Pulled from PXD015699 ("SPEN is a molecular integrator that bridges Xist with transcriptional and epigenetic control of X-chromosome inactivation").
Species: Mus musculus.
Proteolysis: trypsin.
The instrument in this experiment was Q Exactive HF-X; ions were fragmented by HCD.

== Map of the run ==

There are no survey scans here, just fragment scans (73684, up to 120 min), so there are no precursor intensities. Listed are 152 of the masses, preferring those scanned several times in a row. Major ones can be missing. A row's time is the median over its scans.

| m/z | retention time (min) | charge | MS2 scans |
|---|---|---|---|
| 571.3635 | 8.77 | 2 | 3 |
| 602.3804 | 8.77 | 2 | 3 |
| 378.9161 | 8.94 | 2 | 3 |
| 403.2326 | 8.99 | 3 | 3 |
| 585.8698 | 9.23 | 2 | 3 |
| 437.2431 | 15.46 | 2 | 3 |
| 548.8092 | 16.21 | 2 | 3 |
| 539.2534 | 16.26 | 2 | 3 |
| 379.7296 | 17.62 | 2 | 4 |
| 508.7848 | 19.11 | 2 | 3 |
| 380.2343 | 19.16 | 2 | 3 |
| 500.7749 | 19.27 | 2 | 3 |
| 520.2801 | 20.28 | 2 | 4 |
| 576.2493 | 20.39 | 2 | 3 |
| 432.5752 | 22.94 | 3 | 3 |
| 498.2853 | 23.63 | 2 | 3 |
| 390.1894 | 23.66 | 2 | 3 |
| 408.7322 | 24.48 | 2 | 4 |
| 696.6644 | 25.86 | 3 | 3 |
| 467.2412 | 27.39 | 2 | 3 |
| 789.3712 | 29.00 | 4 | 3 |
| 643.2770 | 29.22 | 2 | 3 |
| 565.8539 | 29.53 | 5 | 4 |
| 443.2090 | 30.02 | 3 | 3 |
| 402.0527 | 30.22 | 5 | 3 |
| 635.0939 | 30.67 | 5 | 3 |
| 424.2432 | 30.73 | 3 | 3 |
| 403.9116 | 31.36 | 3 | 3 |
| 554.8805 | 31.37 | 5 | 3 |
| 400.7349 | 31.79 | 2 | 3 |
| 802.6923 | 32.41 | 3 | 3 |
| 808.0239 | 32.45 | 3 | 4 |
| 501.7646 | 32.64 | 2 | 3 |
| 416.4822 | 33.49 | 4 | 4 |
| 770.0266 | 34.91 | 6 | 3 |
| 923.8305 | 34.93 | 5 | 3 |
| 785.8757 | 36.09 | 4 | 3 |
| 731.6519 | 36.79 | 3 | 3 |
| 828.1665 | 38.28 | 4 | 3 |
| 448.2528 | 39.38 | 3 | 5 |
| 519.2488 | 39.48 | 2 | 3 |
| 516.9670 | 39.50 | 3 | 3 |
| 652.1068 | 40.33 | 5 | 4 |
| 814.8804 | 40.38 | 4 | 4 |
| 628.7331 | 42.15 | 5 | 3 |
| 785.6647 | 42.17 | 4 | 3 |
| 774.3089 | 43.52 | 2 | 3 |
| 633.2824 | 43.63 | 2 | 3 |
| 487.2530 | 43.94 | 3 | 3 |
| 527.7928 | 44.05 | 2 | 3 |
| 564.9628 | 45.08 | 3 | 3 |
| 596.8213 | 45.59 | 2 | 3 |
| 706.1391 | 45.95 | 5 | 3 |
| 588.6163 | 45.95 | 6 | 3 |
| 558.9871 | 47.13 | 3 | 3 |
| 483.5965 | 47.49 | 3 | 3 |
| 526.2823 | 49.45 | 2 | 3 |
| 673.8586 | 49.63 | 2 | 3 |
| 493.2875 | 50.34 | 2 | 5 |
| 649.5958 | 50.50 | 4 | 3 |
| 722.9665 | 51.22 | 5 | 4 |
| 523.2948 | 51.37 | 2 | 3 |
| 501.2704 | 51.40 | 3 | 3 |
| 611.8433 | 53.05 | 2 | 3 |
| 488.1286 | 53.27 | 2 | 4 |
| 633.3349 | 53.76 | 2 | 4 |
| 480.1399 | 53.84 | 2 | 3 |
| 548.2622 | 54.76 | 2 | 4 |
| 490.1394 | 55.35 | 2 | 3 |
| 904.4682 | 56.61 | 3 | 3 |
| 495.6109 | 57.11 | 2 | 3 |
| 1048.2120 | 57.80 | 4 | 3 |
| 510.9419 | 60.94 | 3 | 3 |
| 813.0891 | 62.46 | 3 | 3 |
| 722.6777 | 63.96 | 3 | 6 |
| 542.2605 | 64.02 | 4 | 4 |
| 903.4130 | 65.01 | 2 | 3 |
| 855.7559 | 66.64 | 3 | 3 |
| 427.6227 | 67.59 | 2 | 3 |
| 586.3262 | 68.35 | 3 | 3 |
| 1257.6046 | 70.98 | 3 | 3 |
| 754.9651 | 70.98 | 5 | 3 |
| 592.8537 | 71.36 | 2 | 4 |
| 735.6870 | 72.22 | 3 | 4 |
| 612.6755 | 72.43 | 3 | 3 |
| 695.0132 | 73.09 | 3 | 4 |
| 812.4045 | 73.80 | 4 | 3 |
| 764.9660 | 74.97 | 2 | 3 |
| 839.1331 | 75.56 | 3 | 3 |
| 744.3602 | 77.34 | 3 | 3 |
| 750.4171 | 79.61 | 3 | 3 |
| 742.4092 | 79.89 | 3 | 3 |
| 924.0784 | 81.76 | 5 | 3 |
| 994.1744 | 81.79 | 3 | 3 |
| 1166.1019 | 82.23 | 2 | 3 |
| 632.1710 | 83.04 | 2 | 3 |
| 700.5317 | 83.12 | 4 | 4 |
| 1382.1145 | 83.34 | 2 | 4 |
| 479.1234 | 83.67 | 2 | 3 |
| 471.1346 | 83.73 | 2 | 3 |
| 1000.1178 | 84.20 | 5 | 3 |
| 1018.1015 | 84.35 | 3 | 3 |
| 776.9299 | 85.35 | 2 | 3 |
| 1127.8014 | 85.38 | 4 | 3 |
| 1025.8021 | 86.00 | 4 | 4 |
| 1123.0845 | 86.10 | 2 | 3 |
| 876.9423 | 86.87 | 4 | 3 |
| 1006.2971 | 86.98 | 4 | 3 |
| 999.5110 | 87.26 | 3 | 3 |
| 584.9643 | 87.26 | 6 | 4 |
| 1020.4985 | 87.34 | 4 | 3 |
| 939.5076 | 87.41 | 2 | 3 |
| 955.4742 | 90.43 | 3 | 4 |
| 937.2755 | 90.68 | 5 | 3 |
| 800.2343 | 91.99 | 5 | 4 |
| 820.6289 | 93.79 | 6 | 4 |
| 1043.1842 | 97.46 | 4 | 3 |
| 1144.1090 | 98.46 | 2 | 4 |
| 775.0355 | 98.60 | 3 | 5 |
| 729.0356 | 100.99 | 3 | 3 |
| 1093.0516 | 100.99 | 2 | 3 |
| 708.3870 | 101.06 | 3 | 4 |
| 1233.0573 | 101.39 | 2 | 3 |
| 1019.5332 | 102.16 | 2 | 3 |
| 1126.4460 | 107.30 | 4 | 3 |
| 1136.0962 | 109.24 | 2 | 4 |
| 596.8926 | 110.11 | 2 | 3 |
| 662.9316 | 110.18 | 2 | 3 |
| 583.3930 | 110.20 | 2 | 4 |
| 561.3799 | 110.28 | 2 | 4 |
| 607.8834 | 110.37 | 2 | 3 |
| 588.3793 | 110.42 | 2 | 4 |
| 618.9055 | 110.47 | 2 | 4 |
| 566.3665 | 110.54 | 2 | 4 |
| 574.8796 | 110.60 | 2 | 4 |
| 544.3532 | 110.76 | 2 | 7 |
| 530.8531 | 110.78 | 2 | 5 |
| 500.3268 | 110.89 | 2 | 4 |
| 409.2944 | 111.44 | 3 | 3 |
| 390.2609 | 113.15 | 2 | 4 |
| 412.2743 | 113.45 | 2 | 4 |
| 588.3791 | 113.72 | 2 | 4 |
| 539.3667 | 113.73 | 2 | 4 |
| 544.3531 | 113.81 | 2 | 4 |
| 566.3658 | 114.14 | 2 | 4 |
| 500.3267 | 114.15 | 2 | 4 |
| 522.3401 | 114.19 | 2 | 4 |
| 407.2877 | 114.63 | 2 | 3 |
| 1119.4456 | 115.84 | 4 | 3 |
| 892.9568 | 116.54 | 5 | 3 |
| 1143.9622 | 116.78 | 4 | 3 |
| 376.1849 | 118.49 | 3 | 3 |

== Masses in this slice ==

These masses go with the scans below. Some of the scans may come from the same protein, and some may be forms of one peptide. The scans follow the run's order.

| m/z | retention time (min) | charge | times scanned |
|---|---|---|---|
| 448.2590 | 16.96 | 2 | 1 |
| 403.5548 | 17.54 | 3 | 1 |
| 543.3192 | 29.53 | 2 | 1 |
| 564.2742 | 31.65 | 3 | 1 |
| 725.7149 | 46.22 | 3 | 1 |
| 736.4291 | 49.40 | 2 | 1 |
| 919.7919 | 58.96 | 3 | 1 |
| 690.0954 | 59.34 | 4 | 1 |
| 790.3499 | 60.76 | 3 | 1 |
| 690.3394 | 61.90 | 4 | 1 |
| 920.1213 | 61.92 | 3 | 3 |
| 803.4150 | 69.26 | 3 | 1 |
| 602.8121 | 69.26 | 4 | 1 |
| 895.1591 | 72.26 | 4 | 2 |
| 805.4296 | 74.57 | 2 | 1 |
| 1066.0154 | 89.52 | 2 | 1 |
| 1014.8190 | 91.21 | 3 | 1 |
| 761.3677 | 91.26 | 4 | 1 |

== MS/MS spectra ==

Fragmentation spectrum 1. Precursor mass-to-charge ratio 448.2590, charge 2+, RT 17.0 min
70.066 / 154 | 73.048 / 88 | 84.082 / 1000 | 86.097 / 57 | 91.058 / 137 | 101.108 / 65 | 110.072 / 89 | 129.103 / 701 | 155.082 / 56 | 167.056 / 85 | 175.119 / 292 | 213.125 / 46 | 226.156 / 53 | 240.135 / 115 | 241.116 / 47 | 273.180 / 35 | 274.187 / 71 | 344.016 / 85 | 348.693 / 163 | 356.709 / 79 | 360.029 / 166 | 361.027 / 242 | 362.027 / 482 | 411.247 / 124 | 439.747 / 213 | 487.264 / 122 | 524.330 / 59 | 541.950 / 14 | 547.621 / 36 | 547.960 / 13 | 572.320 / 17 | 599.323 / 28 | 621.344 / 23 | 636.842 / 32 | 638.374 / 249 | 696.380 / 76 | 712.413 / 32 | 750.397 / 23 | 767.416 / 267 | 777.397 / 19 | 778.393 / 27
Possible peptides:
* KENLHVR, probability 99%
From: DNA endonuclease RBBP8 (Rbbp8, Q80YR6)
Identified fragments: {"Imm-K-NH3": 84.08, "Imm-L/I": 86.10, "a1": 101.11, "Imm-H": 110.07, "y1": 175.12, "b2-H2O": 240.14, "b2-NH3": 241.12, "y2": 274.19, "y3": 411.25, "precursor-NH3++": 439.75, "y4": 524.33, "y5-NH3": 621.34, "y5": 638.37, "y6-NH3": 750.40, "y6": 767.42}

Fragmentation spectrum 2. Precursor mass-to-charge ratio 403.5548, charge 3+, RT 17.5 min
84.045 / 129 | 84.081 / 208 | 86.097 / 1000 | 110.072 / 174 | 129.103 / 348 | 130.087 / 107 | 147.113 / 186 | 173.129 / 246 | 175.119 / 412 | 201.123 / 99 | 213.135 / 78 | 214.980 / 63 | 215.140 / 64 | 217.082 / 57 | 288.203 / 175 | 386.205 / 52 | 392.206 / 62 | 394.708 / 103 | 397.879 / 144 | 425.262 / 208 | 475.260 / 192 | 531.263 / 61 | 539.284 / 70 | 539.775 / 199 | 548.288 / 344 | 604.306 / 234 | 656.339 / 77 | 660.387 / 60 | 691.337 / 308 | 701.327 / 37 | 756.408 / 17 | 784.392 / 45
Possible peptides:
* LEREQQHLR, probability 99%
From: Activator protein 4 (Tfap4, Q9JIZ5)
Identified fragments: {"Imm-E-H2O": 84.05, "Imm-L/I": 86.10, "Imm-H": 110.07, "y1": 175.12, "y3++": 213.14, "a2": 215.14, "y2": 288.20, "precursor-NH3+++": 397.88, "y3": 425.26, "y8-H2O++": 539.28, "y8-NH3++": 539.78, "y8++": 548.29, "b5": 656.34, "b6": 784.39}

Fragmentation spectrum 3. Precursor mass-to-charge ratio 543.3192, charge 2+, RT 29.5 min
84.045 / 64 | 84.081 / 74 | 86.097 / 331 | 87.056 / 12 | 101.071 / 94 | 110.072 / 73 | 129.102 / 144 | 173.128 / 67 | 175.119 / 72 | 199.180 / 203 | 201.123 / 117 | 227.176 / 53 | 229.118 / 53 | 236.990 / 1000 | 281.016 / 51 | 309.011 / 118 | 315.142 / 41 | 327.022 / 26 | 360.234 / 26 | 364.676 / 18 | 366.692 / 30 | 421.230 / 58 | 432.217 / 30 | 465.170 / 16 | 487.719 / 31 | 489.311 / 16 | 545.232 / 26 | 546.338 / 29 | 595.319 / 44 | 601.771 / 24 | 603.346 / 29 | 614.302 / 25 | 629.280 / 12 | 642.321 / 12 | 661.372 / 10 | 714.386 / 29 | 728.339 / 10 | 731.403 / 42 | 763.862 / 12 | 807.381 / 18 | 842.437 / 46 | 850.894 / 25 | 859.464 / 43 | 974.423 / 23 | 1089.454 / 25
Possible peptides:
* LLQQNTQLK, probability 99%
From: Activator protein 4 (Tfap4, Q9JIZ5)
Identified fragments: {"Imm-Q-NH3": 84.05, "Imm-K-NH3": 84.08, "Imm-L/I": 86.10, "Imm-N": 87.06, "Imm-Q": 101.07, "y1-H2O": 129.10, "a2": 199.18, "b2": 227.18, "y7-H2O++": 421.23, "y5": 603.35, "y6": 731.40, "y7-NH3": 842.44, "y7": 859.46}

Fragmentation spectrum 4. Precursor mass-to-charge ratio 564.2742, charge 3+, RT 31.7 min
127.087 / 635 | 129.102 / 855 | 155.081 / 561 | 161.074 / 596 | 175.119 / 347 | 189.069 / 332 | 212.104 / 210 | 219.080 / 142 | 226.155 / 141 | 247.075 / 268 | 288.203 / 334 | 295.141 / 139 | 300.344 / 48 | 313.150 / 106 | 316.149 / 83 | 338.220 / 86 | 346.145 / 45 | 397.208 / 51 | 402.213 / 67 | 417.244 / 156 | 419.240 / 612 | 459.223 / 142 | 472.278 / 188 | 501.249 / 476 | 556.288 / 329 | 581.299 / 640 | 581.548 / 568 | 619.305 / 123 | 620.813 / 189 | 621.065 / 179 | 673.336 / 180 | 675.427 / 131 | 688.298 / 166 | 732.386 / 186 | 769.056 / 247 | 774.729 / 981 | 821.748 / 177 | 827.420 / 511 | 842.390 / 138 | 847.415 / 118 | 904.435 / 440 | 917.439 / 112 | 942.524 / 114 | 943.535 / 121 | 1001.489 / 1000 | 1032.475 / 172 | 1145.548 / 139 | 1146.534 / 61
Possible peptides:
* MDVTVIDTKDSSHSR, probability 90%
From: DNA endonuclease RBBP8 (Rbbp8, Q80YR6)
Identified fragments: {"y1": 175.12, "a2": 219.08, "b2": 247.08, "b3": 346.15, "y8++": 459.22, "y12++": 673.34, "y6": 688.30, "y8": 917.44, "y9": 1032.48, "y10": 1145.55}

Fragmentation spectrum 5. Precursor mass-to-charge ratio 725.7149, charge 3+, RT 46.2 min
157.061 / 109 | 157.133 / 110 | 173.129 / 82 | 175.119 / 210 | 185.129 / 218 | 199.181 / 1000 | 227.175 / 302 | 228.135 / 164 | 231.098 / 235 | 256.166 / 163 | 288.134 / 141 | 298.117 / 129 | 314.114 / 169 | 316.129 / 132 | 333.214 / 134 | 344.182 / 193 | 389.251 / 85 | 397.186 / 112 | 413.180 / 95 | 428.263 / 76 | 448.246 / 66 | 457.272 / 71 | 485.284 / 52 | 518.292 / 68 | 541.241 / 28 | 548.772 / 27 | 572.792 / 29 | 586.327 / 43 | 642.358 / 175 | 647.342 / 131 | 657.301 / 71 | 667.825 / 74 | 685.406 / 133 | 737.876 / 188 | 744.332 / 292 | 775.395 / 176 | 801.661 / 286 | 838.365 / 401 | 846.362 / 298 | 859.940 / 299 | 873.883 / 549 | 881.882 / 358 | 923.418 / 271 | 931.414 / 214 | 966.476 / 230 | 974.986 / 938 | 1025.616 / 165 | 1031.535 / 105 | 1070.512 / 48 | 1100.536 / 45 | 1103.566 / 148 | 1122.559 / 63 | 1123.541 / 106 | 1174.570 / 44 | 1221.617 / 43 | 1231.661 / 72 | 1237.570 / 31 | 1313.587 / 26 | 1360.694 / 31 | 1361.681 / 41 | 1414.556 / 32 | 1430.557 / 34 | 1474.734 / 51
Possible peptides:
* LITELMNEKNTLQEENKK, probability 99%
From: DNA endonuclease RBBP8 (Rbbp8, Q80YR6)
Identified fragments: {"a2": 199.18, "b2": 227.18, "int ITE": 344.18, "y3": 389.25, "b4": 457.27, "y4": 518.29, "y5": 647.34, "y12++": 737.88, "y6": 775.40, "y14++": 859.94, "y16-NH3++": 966.48, "y16++": 974.99, "y17++": 1031.54, "y9": 1103.57, "y10": 1231.66, "y11": 1360.69, "y12": 1474.73}

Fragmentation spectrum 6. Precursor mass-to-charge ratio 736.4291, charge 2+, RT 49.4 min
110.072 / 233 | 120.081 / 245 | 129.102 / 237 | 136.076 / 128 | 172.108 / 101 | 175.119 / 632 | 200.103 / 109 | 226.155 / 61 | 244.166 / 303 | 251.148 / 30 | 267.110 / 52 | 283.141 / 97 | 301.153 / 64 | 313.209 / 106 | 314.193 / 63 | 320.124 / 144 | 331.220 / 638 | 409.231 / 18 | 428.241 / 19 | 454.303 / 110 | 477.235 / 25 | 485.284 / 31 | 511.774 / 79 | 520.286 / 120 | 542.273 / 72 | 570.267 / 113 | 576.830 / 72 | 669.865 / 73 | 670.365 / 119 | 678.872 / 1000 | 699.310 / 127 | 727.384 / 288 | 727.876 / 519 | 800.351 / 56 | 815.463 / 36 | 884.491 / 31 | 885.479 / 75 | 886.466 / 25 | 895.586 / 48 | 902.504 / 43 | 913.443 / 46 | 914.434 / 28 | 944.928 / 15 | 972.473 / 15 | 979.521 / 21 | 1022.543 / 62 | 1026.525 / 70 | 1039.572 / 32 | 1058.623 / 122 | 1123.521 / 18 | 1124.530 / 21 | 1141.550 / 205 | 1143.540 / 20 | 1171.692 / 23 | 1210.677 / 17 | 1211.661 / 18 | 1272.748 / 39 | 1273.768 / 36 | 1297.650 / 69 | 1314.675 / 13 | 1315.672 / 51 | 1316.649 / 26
Possible peptides:
* QATIYEALKPIPK, probability 90%
From: DNA endonuclease RBBP8 (Rbbp8, Q80YR6)
Identified fragments: {"y1-H2O": 129.10, "Imm-Y": 136.08, "a2": 172.11, "b2": 200.10, "y2-H2O": 226.16, "y2": 244.17, "b3-H2O": 283.14, "b3": 301.15, "y4": 454.30, "y9": 1058.62, "y10": 1171.69, "b11-H2O": 1210.68, "b11-NH3": 1211.66, "y11": 1272.75}

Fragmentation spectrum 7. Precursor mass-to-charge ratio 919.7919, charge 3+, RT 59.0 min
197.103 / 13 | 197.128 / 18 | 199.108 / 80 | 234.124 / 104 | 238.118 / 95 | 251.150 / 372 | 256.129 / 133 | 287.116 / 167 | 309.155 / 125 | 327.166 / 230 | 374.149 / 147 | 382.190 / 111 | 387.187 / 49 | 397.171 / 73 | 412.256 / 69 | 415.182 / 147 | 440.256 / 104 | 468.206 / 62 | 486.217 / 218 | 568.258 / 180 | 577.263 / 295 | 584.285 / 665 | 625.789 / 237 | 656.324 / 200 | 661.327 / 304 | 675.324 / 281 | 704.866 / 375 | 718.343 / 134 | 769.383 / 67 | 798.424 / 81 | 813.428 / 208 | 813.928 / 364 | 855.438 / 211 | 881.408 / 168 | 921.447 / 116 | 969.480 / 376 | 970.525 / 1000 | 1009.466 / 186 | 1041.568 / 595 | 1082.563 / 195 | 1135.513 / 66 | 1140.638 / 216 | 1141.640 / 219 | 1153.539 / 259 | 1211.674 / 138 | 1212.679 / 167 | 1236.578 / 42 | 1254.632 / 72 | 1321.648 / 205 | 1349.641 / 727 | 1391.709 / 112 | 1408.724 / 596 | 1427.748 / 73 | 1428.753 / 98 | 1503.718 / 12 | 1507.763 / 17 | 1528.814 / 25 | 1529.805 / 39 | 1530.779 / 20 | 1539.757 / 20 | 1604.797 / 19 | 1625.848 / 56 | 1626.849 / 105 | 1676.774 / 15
Possible peptides:
* LHMAQHYQSGPVPGTAINGTLPLSHM, probability 99%
From: a variant or close relative of Transcription factor SOX-2 (Sox2, P48432)
Identified fragments: {"int PV": 197.13, "int PGT-H2O": 238.12, "b2": 251.15, "int PGT": 256.13, "y2": 287.12, "int PGTA": 327.17, "y3": 374.15, "b3": 382.19, "b10-H2O++": 568.26, "b10++": 577.26, "y5": 584.29, "b11++": 625.79, "b12++": 675.32, "y14++": 704.87, "b6": 718.34, "y7": 798.42, "y8": 855.44, "b7": 881.41, "y9": 969.48, "b8": 1009.47, "y10": 1082.56, "b10-H2O": 1135.51, "a12": 1321.65, "b12": 1349.64, "y14-NH3": 1391.71, "y14": 1408.72, "b14": 1503.72}

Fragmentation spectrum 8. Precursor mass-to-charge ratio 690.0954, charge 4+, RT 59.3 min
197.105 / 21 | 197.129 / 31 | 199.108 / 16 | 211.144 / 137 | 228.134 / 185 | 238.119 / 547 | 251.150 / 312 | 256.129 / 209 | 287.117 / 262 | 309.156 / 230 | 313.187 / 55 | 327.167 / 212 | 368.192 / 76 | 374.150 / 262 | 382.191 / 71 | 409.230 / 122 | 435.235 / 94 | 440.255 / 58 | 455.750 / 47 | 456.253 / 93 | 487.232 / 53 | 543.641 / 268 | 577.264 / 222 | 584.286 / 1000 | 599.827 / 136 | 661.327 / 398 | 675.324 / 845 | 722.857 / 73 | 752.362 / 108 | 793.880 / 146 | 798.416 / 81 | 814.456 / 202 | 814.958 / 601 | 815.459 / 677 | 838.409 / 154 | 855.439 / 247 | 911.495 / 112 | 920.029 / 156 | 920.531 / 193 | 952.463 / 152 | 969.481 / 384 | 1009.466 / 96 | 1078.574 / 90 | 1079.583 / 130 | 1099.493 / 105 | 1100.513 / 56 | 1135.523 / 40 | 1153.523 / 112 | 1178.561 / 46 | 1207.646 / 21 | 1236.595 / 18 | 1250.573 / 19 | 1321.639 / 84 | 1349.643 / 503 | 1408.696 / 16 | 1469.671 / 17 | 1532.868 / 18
Same neutral mass as scan 7, at another charge and at about the same time. Shared peaks include scan 7's b12, b12++, y2, y3, y5, y7, y8 and y9.
Possible peptides:
* LHMAQHYQSGPVPGTAINGTLPLSHM, probability 99%
From: a variant or close relative of Transcription factor SOX-2 (Sox2, P48432)
Identified fragments: {"int PV": 197.13, "int LP": 211.14, "int IN": 228.13, "int PGT-H2O": 238.12, "b2": 251.15, "int PGT": 256.13, "y2": 287.12, "int PGTA": 327.17, "y3": 374.15, "b3": 382.19, "int PLSH": 435.24, "y4": 487.23, "b10++": 577.26, "y5": 584.29, "b12++": 675.32, "b14++": 752.36, "b15-H2O++": 793.88, "y7": 798.42, "b16++": 838.41, "y8": 855.44, "y9-NH3": 952.46, "y9": 969.48, "b8": 1009.47, "b10": 1153.52, "b11": 1250.57, "a12": 1321.64, "b12": 1349.64}

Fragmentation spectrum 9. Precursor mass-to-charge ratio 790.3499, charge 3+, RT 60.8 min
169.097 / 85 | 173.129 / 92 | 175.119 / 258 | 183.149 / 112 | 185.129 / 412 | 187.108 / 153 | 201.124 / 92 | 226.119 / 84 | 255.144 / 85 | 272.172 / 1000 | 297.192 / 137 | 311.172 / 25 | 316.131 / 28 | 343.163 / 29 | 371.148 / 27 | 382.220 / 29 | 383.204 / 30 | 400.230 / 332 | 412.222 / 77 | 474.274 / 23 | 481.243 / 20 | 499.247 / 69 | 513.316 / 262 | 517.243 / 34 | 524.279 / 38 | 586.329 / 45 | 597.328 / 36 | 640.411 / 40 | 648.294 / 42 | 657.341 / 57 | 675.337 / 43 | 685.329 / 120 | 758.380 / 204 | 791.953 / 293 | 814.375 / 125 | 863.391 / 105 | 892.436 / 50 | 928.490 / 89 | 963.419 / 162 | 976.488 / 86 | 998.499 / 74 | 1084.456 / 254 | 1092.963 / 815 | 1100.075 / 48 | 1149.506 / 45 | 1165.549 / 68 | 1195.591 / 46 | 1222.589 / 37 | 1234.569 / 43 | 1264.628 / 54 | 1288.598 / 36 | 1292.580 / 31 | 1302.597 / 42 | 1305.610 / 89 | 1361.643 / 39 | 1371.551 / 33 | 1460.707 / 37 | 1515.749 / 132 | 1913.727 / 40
Possible peptides:
* ALSGDCM[Oxidation]PAKDSWE[Dehydrated]TYCLQPR, probability 10%
* ALSGDCM[Oxidation]PAKDS[Dehydrated]WETYCLQPR, probability 10%
* ALSGDCM[Oxidation]PAKD[Dehydrated]SWETYCLQPR, probability 10%
* ALSGDCM[Oxidation]PAKDSWET[Dehydrated]YCLQPR, probability 5%
From: DNA endonuclease RBBP8 (Rbbp8, Q80YR6), if the peptide is right
Identified fragments (best match): {"int PA": 169.10, "int LS-CO": 173.13, "y1": 175.12, "b2": 185.13, "int LS": 201.12, "int QP": 226.12, "y2-NH3": 255.14, "y2": 272.17, "int PAK": 297.19, "b4-H2O": 311.17, "int M[Oxidation]PA": 316.13, "y3-H2O": 382.22, "y3-NH3": 383.20, "y3": 400.23, "int PAKD": 412.22, "y4": 513.32, "int KDSW": 517.24, "int PAKDSW": 685.33, "y16++": 963.42, "y19-NH3++": 1084.46, "y19++": 1092.96, "y20++": 1149.51}

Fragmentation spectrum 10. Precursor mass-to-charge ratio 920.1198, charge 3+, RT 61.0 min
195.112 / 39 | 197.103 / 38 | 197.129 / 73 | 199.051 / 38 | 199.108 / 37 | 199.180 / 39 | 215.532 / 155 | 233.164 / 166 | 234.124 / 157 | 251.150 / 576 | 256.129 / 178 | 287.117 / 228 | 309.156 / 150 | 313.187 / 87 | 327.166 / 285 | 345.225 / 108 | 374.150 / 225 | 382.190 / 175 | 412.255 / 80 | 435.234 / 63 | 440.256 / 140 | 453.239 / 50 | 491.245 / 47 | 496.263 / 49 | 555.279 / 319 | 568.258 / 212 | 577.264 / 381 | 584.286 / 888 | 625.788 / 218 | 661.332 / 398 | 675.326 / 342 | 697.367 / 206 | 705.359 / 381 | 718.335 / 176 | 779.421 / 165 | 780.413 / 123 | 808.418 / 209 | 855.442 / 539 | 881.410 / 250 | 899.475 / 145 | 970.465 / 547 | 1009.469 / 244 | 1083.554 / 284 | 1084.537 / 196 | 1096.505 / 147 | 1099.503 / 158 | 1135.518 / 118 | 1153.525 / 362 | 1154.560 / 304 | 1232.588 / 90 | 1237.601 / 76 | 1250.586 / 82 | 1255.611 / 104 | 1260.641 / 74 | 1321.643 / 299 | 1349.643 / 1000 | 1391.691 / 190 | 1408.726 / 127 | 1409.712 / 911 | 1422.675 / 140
Relative to scan 7, the neutral mass is about 0.98 Da heavier. Shared peaks include scan 7's b10++, b11++, b12, b12++, y2, y3, y5 and y8. Moved by the same mass, divided by the ion's charge: that scan's y9 to 970.47, y10 to 1083.55, y14 to 1409.71, y14++ to 705.36.
Possible peptides:
* LHMAQHYQSGPVPGTAIN[Deamidated]GTLPLSHM, probability 99%
From: a variant or close relative of Transcription factor SOX-2 (Sox2, P48432)
Identified fragments: {"int PV": 197.13, "b2": 251.15, "int PGT": 256.13, "y2": 287.12, "int PGTA": 327.17, "y3": 374.15, "b3": 382.19, "int PLSH": 435.23, "int PGTAIN[Deamidated]": 555.28, "b10-H2O++": 568.26, "b10++": 577.26, "y5": 584.29, "b11++": 625.79, "b12++": 675.33, "y6": 697.37, "y14++": 705.36, "y7-H2O": 780.41, "y8": 855.44, "b7": 881.41, "y9": 970.47, "b8": 1009.47, "y10": 1083.55, "b9": 1096.51, "b10-H2O": 1135.52, "b10": 1153.53, "b11": 1250.59, "a12": 1321.64, "b12": 1349.64, "y14-H2O": 1391.69, "y14": 1409.71}

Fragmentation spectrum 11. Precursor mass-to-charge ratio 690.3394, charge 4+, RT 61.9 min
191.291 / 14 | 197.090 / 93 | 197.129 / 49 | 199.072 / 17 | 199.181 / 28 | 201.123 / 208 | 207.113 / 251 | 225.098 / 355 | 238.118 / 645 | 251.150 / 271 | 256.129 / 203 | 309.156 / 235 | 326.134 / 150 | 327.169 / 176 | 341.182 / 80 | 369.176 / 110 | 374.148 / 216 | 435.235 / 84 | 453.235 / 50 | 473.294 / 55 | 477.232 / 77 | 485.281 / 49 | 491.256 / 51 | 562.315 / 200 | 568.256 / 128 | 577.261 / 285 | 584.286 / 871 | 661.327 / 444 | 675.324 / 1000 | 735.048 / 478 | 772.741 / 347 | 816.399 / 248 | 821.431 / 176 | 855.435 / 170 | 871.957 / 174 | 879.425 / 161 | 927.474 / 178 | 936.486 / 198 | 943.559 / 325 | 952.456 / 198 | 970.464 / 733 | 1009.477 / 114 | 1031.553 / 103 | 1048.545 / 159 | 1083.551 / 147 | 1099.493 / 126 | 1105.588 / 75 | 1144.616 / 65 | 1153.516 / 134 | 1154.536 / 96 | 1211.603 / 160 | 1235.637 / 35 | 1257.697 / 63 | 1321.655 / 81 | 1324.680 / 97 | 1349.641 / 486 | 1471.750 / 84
The same neutral mass as scan 10, at another charge. Shared peaks include scan 10's b10++, b12, b12++, y3, y5, y8, y9 and y10.
Possible peptides:
* LHMAQHYQSGPVPGTAIN[Deamidated]GTLPLSHM, probability 90%
From: a variant or close relative of Transcription factor SOX-2 (Sox2, P48432)
Identified fragments: {"int PV": 197.13, "int LS": 201.12, "int SH": 225.10, "int PGT-H2O": 238.12, "b2": 251.15, "int PGT": 256.13, "int PGTA": 327.17, "int SGPV": 341.18, "y3": 374.15, "int PLSH": 435.24, "b10-H2O++": 568.26, "b10++": 577.26, "y5": 584.29, "b12++": 675.32, "y8": 855.44, "b18++": 952.46, "y9": 970.46, "b8": 1009.48, "y10": 1083.55, "b10": 1153.52, "b12": 1349.64}

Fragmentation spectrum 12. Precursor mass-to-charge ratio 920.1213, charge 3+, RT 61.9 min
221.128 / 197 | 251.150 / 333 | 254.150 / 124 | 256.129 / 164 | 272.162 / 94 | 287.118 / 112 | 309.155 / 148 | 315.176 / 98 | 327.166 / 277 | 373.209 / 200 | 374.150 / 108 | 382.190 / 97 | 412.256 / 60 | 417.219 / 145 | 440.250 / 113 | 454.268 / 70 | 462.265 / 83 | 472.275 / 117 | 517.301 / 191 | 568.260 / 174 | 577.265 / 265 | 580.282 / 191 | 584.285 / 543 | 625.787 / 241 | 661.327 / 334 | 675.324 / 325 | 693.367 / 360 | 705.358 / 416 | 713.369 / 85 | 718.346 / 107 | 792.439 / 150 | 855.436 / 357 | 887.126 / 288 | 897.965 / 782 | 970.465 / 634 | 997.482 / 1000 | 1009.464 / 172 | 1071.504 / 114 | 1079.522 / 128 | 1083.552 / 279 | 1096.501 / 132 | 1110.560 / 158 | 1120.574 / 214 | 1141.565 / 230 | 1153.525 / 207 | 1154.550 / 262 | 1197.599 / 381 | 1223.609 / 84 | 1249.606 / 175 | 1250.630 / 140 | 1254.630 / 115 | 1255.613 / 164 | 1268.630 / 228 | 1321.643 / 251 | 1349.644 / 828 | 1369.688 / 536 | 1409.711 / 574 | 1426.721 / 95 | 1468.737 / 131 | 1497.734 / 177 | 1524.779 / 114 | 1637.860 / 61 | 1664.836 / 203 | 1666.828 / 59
The same precursor as scan 10. The peaks in common include scan 10's y2, y3, y5, y8, y9, y10, y14 and y14++.
Possible peptides:
* LHMAQHYQSGPVPGTAIN[Deamidated]GTLPLSHM, probability 99%
From: a variant or close relative of Transcription factor SOX-2 (Sox2, P48432)
Identified fragments: {"b2": 251.15, "int GPV": 254.15, "int PGT": 256.13, "int GTL": 272.16, "y2": 287.12, "int PGTA": 327.17, "y3": 374.15, "b3": 382.19, "int PGTAI": 440.25, "b10-H2O++": 568.26, "b10++": 577.27, "y5": 584.29, "b11++": 625.79, "b12++": 675.32, "y14++": 705.36, "b6": 718.35, "y8": 855.44, "y9": 970.47, "b8": 1009.46, "b21-NH3++": 1079.52, "y10": 1083.55, "b9": 1096.50, "b10": 1153.53, "a12": 1321.64, "b12": 1349.64, "y14": 1409.71}

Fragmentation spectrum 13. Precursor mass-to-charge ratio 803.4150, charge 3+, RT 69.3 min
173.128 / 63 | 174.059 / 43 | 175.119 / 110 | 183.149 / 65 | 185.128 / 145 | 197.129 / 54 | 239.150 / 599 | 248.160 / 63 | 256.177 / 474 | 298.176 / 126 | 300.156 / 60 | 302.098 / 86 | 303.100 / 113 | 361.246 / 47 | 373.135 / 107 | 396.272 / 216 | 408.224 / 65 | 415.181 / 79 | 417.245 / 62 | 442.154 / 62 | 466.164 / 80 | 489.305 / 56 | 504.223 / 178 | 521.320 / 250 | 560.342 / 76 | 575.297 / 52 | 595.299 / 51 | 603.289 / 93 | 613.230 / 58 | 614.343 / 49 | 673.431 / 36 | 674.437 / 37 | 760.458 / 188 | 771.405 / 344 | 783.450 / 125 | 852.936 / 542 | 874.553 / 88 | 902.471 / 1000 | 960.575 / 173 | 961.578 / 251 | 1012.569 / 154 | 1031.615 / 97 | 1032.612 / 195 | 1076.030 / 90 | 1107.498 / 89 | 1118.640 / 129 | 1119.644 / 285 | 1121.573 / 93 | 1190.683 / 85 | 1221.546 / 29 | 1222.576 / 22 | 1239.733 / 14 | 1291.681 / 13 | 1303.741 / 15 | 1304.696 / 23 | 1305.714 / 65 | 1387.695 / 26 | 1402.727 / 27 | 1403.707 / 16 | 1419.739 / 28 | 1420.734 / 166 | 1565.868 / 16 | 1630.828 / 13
Possible peptides:
* [Acetyl]-MEYFMVPTQKVPSLQHFRK, probability 90%
From: Activator protein 4 (Tfap4, Q9JIZ5)
Identified fragments: {"b1": 174.06, "b2": 303.10, "b3": 466.16, "b4": 613.23, "y13++": 783.45, "y8": 1012.57, "y10": 1239.73}

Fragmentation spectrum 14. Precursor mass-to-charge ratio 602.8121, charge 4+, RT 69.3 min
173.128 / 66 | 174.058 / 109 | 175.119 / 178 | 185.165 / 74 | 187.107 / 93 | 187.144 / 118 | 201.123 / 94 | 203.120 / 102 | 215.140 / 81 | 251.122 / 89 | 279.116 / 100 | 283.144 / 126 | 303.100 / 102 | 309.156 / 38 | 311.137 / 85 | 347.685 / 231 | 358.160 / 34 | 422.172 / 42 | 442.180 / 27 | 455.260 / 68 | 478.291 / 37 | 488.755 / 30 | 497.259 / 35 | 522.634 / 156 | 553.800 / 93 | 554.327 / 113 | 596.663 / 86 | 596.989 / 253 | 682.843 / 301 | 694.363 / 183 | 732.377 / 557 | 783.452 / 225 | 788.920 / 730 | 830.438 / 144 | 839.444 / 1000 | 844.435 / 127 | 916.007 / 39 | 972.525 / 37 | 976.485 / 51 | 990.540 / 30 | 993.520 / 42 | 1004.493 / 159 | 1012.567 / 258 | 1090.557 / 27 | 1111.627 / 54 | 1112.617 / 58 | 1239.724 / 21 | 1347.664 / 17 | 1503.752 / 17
Same neutral mass as scan 13, at another charge and at about the same time. Shared peaks include scan 13's b1, b2, y8, y10 and y13++.
Possible peptides:
* [Acetyl]-MEYFMVPTQKVPSLQHFRK, probability 90%
From: Activator protein 4 (Tfap4, Q9JIZ5)
Identified fragments: {"b1": 174.06, "b2": 303.10, "y13+++": 522.63, "y13++": 783.45, "y8": 1012.57, "y9": 1111.63, "y10": 1239.72}

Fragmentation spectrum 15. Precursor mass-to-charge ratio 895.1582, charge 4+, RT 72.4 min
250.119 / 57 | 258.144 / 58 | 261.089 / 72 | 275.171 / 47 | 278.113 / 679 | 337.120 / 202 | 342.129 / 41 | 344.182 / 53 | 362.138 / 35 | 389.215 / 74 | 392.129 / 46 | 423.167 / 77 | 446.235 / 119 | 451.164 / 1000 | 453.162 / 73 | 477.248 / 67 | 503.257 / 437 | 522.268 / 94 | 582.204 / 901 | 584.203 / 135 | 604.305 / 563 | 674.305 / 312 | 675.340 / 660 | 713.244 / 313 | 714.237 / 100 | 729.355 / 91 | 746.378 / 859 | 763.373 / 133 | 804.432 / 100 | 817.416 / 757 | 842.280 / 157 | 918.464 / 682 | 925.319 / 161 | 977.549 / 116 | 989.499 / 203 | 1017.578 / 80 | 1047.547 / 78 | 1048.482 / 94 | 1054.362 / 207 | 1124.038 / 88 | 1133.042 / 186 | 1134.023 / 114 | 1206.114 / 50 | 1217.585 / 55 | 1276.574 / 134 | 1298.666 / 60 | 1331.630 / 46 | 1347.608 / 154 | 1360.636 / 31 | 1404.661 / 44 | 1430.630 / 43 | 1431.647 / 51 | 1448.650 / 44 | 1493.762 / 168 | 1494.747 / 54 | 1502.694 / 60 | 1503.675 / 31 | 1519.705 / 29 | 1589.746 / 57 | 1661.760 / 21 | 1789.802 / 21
Possible peptides:
* [Acetyl]-MYNMMETELKPPGPQQASGGGGGGGNATAAATGGNQK, probability 99%
From: Transcription factor SOX-2 (Sox2, P48432)
Identified fragments: {"int YN-CO": 250.12, "y2-NH3": 258.14, "int ME": 261.09, "y2": 275.17, "int YN": 278.11, "b2": 337.12, "int TEL": 344.18, "int MET": 362.14, "y3": 389.22, "int MME": 392.13, "a3": 423.17, "y4": 446.24, "b3": 451.16, "int PPGPQ": 477.25, "y5": 503.26, "b4": 582.20, "y6": 604.31, "y7": 675.34, "b5": 713.24, "y8-NH3": 729.36, "y8": 746.38, "y9": 817.42, "b6": 842.28, "y10": 918.46, "b7-H2O": 925.32, "y11": 989.50, "b8-H2O": 1054.36, "y27-H2O++": 1124.04, "y27++": 1133.04, "y14": 1217.59, "y16": 1331.63, "y19": 1502.69, "b15": 1789.80}

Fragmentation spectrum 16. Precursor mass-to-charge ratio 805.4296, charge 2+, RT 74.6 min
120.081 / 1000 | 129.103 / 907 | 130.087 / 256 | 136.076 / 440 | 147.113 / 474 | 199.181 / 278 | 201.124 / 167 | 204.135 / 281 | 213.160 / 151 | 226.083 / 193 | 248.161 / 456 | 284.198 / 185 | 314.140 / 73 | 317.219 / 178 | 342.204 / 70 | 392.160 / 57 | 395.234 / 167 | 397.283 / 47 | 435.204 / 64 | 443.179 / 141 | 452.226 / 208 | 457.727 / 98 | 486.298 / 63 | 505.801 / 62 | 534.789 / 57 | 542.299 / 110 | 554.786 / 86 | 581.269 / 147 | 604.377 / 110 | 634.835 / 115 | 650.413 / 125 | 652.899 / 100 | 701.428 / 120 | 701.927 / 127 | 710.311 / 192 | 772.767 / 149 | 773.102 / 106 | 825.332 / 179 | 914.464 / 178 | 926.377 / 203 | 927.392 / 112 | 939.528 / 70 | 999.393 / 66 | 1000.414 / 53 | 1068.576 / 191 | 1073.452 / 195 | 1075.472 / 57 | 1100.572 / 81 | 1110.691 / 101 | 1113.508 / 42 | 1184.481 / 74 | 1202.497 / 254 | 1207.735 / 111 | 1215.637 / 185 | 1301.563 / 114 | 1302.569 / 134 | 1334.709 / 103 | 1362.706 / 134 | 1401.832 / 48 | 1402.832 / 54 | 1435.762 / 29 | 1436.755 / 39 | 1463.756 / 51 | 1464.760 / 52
Possible peptides:
* ILDAQRLEEFFTK, probability 98%
From: DNA endonuclease RBBP8 (Rbbp8, Q80YR6)
Identified fragments: {"Imm-F": 120.08, "y1-H2O": 129.10, "y1-NH3": 130.09, "y1": 147.11, "a2": 199.18, "y2": 248.16, "b3": 342.20, "y3": 395.23, "b9++": 534.79, "y4": 542.30, "y10++": 634.84, "b8": 939.53, "b9": 1068.58, "b10": 1215.64, "a11": 1334.71, "b11": 1362.71, "a12": 1435.76, "a12 13C": 1436.76, "b12": 1463.76, "b12 13C": 1464.76}
Likely co-fragmented peptide: ENPSEEAQNLVEFTDEEGYGR [z=3] - y4 452.23, y5 581.27, y6 710.31, y9 1073.45, y10 1202.50, y11 1301.56

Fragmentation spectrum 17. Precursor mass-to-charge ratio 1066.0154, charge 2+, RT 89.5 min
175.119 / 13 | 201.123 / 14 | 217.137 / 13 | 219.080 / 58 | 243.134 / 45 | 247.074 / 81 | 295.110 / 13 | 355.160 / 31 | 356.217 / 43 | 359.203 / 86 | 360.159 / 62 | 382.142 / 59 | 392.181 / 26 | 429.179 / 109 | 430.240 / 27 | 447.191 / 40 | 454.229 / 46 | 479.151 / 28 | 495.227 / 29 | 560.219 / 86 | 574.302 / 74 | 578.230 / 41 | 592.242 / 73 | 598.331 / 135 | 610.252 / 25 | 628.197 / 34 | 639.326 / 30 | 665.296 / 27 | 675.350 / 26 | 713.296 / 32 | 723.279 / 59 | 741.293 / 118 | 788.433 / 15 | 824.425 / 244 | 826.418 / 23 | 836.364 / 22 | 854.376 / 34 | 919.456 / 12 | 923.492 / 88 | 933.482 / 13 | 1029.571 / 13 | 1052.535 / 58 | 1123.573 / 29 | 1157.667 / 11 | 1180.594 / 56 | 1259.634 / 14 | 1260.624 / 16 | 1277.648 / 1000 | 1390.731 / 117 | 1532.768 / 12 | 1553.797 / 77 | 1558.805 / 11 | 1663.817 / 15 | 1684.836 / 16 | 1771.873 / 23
Possible peptides:
* DMISMYLPGAEVPEPAAPSR, probability 99%
From: Transcription factor SOX-2 (Sox2, P48432)
Identified fragments: {"y1": 175.12, "int IS": 201.12, "a2": 219.08, "b2": 247.07, "int MY": 295.11, "int PGAE": 355.16, "y3": 359.20, "b3": 360.16, "int SMY": 382.14, "b4-H2O": 429.18, "y4": 430.24, "b4": 447.19, "int PGAEV": 454.23, "int ISMY": 495.23, "b5-H2O": 560.22, "b5": 578.23, "y6": 598.33, "y13++": 639.33, "a6": 713.30, "b6-H2O": 723.28, "b6": 741.29, "y8": 824.43, "b7-H2O": 836.36, "b7": 854.38, "y9": 923.49, "y10": 1052.54, "y11": 1123.57, "y12": 1180.59, "y13-H2O": 1259.63, "y13-NH3": 1260.62, "y13": 1277.65, "y14": 1390.73, "y15": 1553.80, "y16": 1684.84, "y17": 1771.87}

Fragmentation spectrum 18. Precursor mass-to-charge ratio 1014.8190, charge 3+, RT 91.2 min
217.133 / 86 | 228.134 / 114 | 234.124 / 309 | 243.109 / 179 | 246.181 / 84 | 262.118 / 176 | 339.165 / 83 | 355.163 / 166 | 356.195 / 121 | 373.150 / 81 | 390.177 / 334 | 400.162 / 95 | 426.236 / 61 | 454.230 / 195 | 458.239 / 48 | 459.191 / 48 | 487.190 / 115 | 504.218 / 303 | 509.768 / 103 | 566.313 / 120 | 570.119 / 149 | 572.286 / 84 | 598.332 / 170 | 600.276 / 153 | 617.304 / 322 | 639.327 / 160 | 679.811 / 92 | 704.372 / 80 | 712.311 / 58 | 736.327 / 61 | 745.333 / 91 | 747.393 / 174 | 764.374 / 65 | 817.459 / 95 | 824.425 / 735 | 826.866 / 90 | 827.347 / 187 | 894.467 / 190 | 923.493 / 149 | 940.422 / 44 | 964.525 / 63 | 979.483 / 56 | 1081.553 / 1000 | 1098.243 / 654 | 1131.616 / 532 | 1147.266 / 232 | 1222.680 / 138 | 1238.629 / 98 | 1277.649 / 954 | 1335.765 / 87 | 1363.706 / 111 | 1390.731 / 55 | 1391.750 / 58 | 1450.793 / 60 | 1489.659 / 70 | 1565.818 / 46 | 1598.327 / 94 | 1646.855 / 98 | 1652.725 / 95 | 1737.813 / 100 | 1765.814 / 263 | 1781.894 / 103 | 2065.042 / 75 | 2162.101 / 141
Compared with scan 17, this peptide measures about 911.42 Da heavier. The peaks in common include that scan's y6, y8, y9, y13, y13++ and y14. Shifted by that mass: scan 17's b5 to 1489.66 (b14 here), b6 to 1652.73 (b15 here), b7 to 1765.81 (b16 here).
Possible peptides:
* APCQAGDLRDMISMYLPGAEVPEPAAPSR, probability 90%
From: Transcription factor SOX-2 (Sox2, P48432)
Identified fragments: {"int PGAE": 355.16, "b4": 400.16, "int PGAEV": 454.23, "y6": 598.33, "y13++": 639.33, "b13++": 679.81, "b14-H2O++": 736.33, "b14++": 745.33, "y8": 824.43, "b15++": 826.87, "y9": 923.49, "y13": 1277.65, "y14": 1390.73, "b14": 1489.66, "b15": 1652.73, "a16": 1737.81, "b16": 1765.81}
Likely co-fragmented peptide: NFQNIFPPSATLHLSNIPPSVSEDDLKSLFSSNGGVVK [z=4] - y2 246.18, b2 262.12, b3 390.18, b4 504.22, b5 617.30, b6 764.37, y9 894.47, y12 1222.68, y13 1335.77, y14 1450.79, y15 1565.82, b16 1781.89, y20 2065.04, y21 2162.10

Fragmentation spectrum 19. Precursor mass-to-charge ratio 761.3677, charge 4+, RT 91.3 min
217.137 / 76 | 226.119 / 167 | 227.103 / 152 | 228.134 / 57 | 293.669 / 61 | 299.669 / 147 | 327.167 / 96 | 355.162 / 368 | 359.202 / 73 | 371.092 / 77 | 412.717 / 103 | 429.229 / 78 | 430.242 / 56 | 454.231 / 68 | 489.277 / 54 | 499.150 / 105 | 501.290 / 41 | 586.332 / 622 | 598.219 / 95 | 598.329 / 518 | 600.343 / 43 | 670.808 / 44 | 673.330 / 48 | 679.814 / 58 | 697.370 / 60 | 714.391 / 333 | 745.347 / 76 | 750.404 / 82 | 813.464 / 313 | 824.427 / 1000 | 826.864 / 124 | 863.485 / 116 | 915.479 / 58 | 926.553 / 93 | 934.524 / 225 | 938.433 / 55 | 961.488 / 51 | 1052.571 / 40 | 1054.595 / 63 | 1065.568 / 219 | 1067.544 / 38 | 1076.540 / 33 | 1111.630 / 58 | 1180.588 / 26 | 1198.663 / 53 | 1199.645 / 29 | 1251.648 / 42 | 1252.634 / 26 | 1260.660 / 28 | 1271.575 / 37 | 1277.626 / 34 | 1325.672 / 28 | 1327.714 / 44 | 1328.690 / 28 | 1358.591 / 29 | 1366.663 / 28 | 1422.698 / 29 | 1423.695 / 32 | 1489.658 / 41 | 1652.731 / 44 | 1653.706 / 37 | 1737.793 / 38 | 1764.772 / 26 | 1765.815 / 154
Same neutral mass as scan 18, at another charge and at about the same time. Recurring here: that scan's b14, b14++, b15, b15++, b16, y6, y8 and y13.
Possible peptides:
* APCQAGDLRDMISMYLPGAEVPEPAAPSR, probability 90%
From: Transcription factor SOX-2 (Sox2, P48432)
Identified fragments: {"int PGA": 226.12, "y6++": 299.67, "int AAPS": 327.17, "int PGAE": 355.16, "y3": 359.20, "y8++": 412.72, "y4": 430.24, "int PGAEV": 454.23, "y6": 598.33, "b13-H2O++": 670.81, "b13++": 679.81, "b14++": 745.35, "y8": 824.43, "b15++": 826.86, "y12": 1180.59, "b12": 1271.58, "y13": 1277.63, "b14": 1489.66, "b15": 1652.73, "b16": 1765.82}

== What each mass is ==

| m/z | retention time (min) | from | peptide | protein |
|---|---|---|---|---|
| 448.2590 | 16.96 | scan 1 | KENLHVR | Rbbp8 |
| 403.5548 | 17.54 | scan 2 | LEREQQHLR | Tfap4 |
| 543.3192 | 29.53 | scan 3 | LLQQNTQLK | Tfap4 |
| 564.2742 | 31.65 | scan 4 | MDVTVIDTKDSSHSR | Rbbp8 |
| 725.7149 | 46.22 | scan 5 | LITELMNEKNTLQEENKK | Rbbp8 |
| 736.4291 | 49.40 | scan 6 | QATIYEALKPIPK | Rbbp8 |
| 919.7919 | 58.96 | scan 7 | LHMAQHYQSGPVPGTAINGTLPLSHM | a variant or close relative of Sox2 |
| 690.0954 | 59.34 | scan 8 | LHMAQHYQSGPVPGTAINGTLPLSHM | a variant or close relative of Sox2 |
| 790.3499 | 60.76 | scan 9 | ALSGDCM[Oxidation]PAKDSWE[Dehydrated]TYCLQPR (only a guess) | Rbbp8, if the peptide is right |
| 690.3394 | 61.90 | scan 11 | LHMAQHYQSGPVPGTAIN[Deamidated]GTLPLSHM | a variant or close relative of Sox2 |
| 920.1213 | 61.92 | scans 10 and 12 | LHMAQHYQSGPVPGTAIN[Deamidated]GTLPLSHM | a variant or close relative of Sox2 |
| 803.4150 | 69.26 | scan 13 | [Acetyl]-MEYFMVPTQKVPSLQHFRK | Tfap4 |
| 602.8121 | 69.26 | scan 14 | [Acetyl]-MEYFMVPTQKVPSLQHFRK | Tfap4 |
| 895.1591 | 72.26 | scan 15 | [Acetyl]-MYNMMETELKPPGPQQASGGGGGGGNATAAATGGNQK | Sox2 |
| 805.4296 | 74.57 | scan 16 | ILDAQRLEEFFTK | Rbbp8 |
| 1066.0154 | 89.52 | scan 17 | DMISMYLPGAEVPEPAAPSR | Sox2 |
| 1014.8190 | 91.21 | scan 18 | APCQAGDLRDMISMYLPGAEVPEPAAPSR | Sox2 |
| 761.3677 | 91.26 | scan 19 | APCQAGDLRDMISMYLPGAEVPEPAAPSR | Sox2 |

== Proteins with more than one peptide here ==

- Scans 1, 4, 5, 6 and 16: 5 peptides of DNA endonuclease RBBP8 (Rbbp8, Q80YR6). These scans cover residues 50-62, 116-133, 179-185, 517-529 and 666-680 of its 893 residues. Scan 9 may belong here too.
- Scans 2, 3, 13 and 14: 3 peptides of Activator protein 4 (Tfap4, Q9JIZ5). These scans cover residues 1-19, 106-114 and 212-220 of its 338 residues.
- Scans 7, 8, 10, 11, 12, 15, 17, 18 and 19: 4 peptides of Transcription factor SOX-2 (Sox2, P48432) or of its close relatives.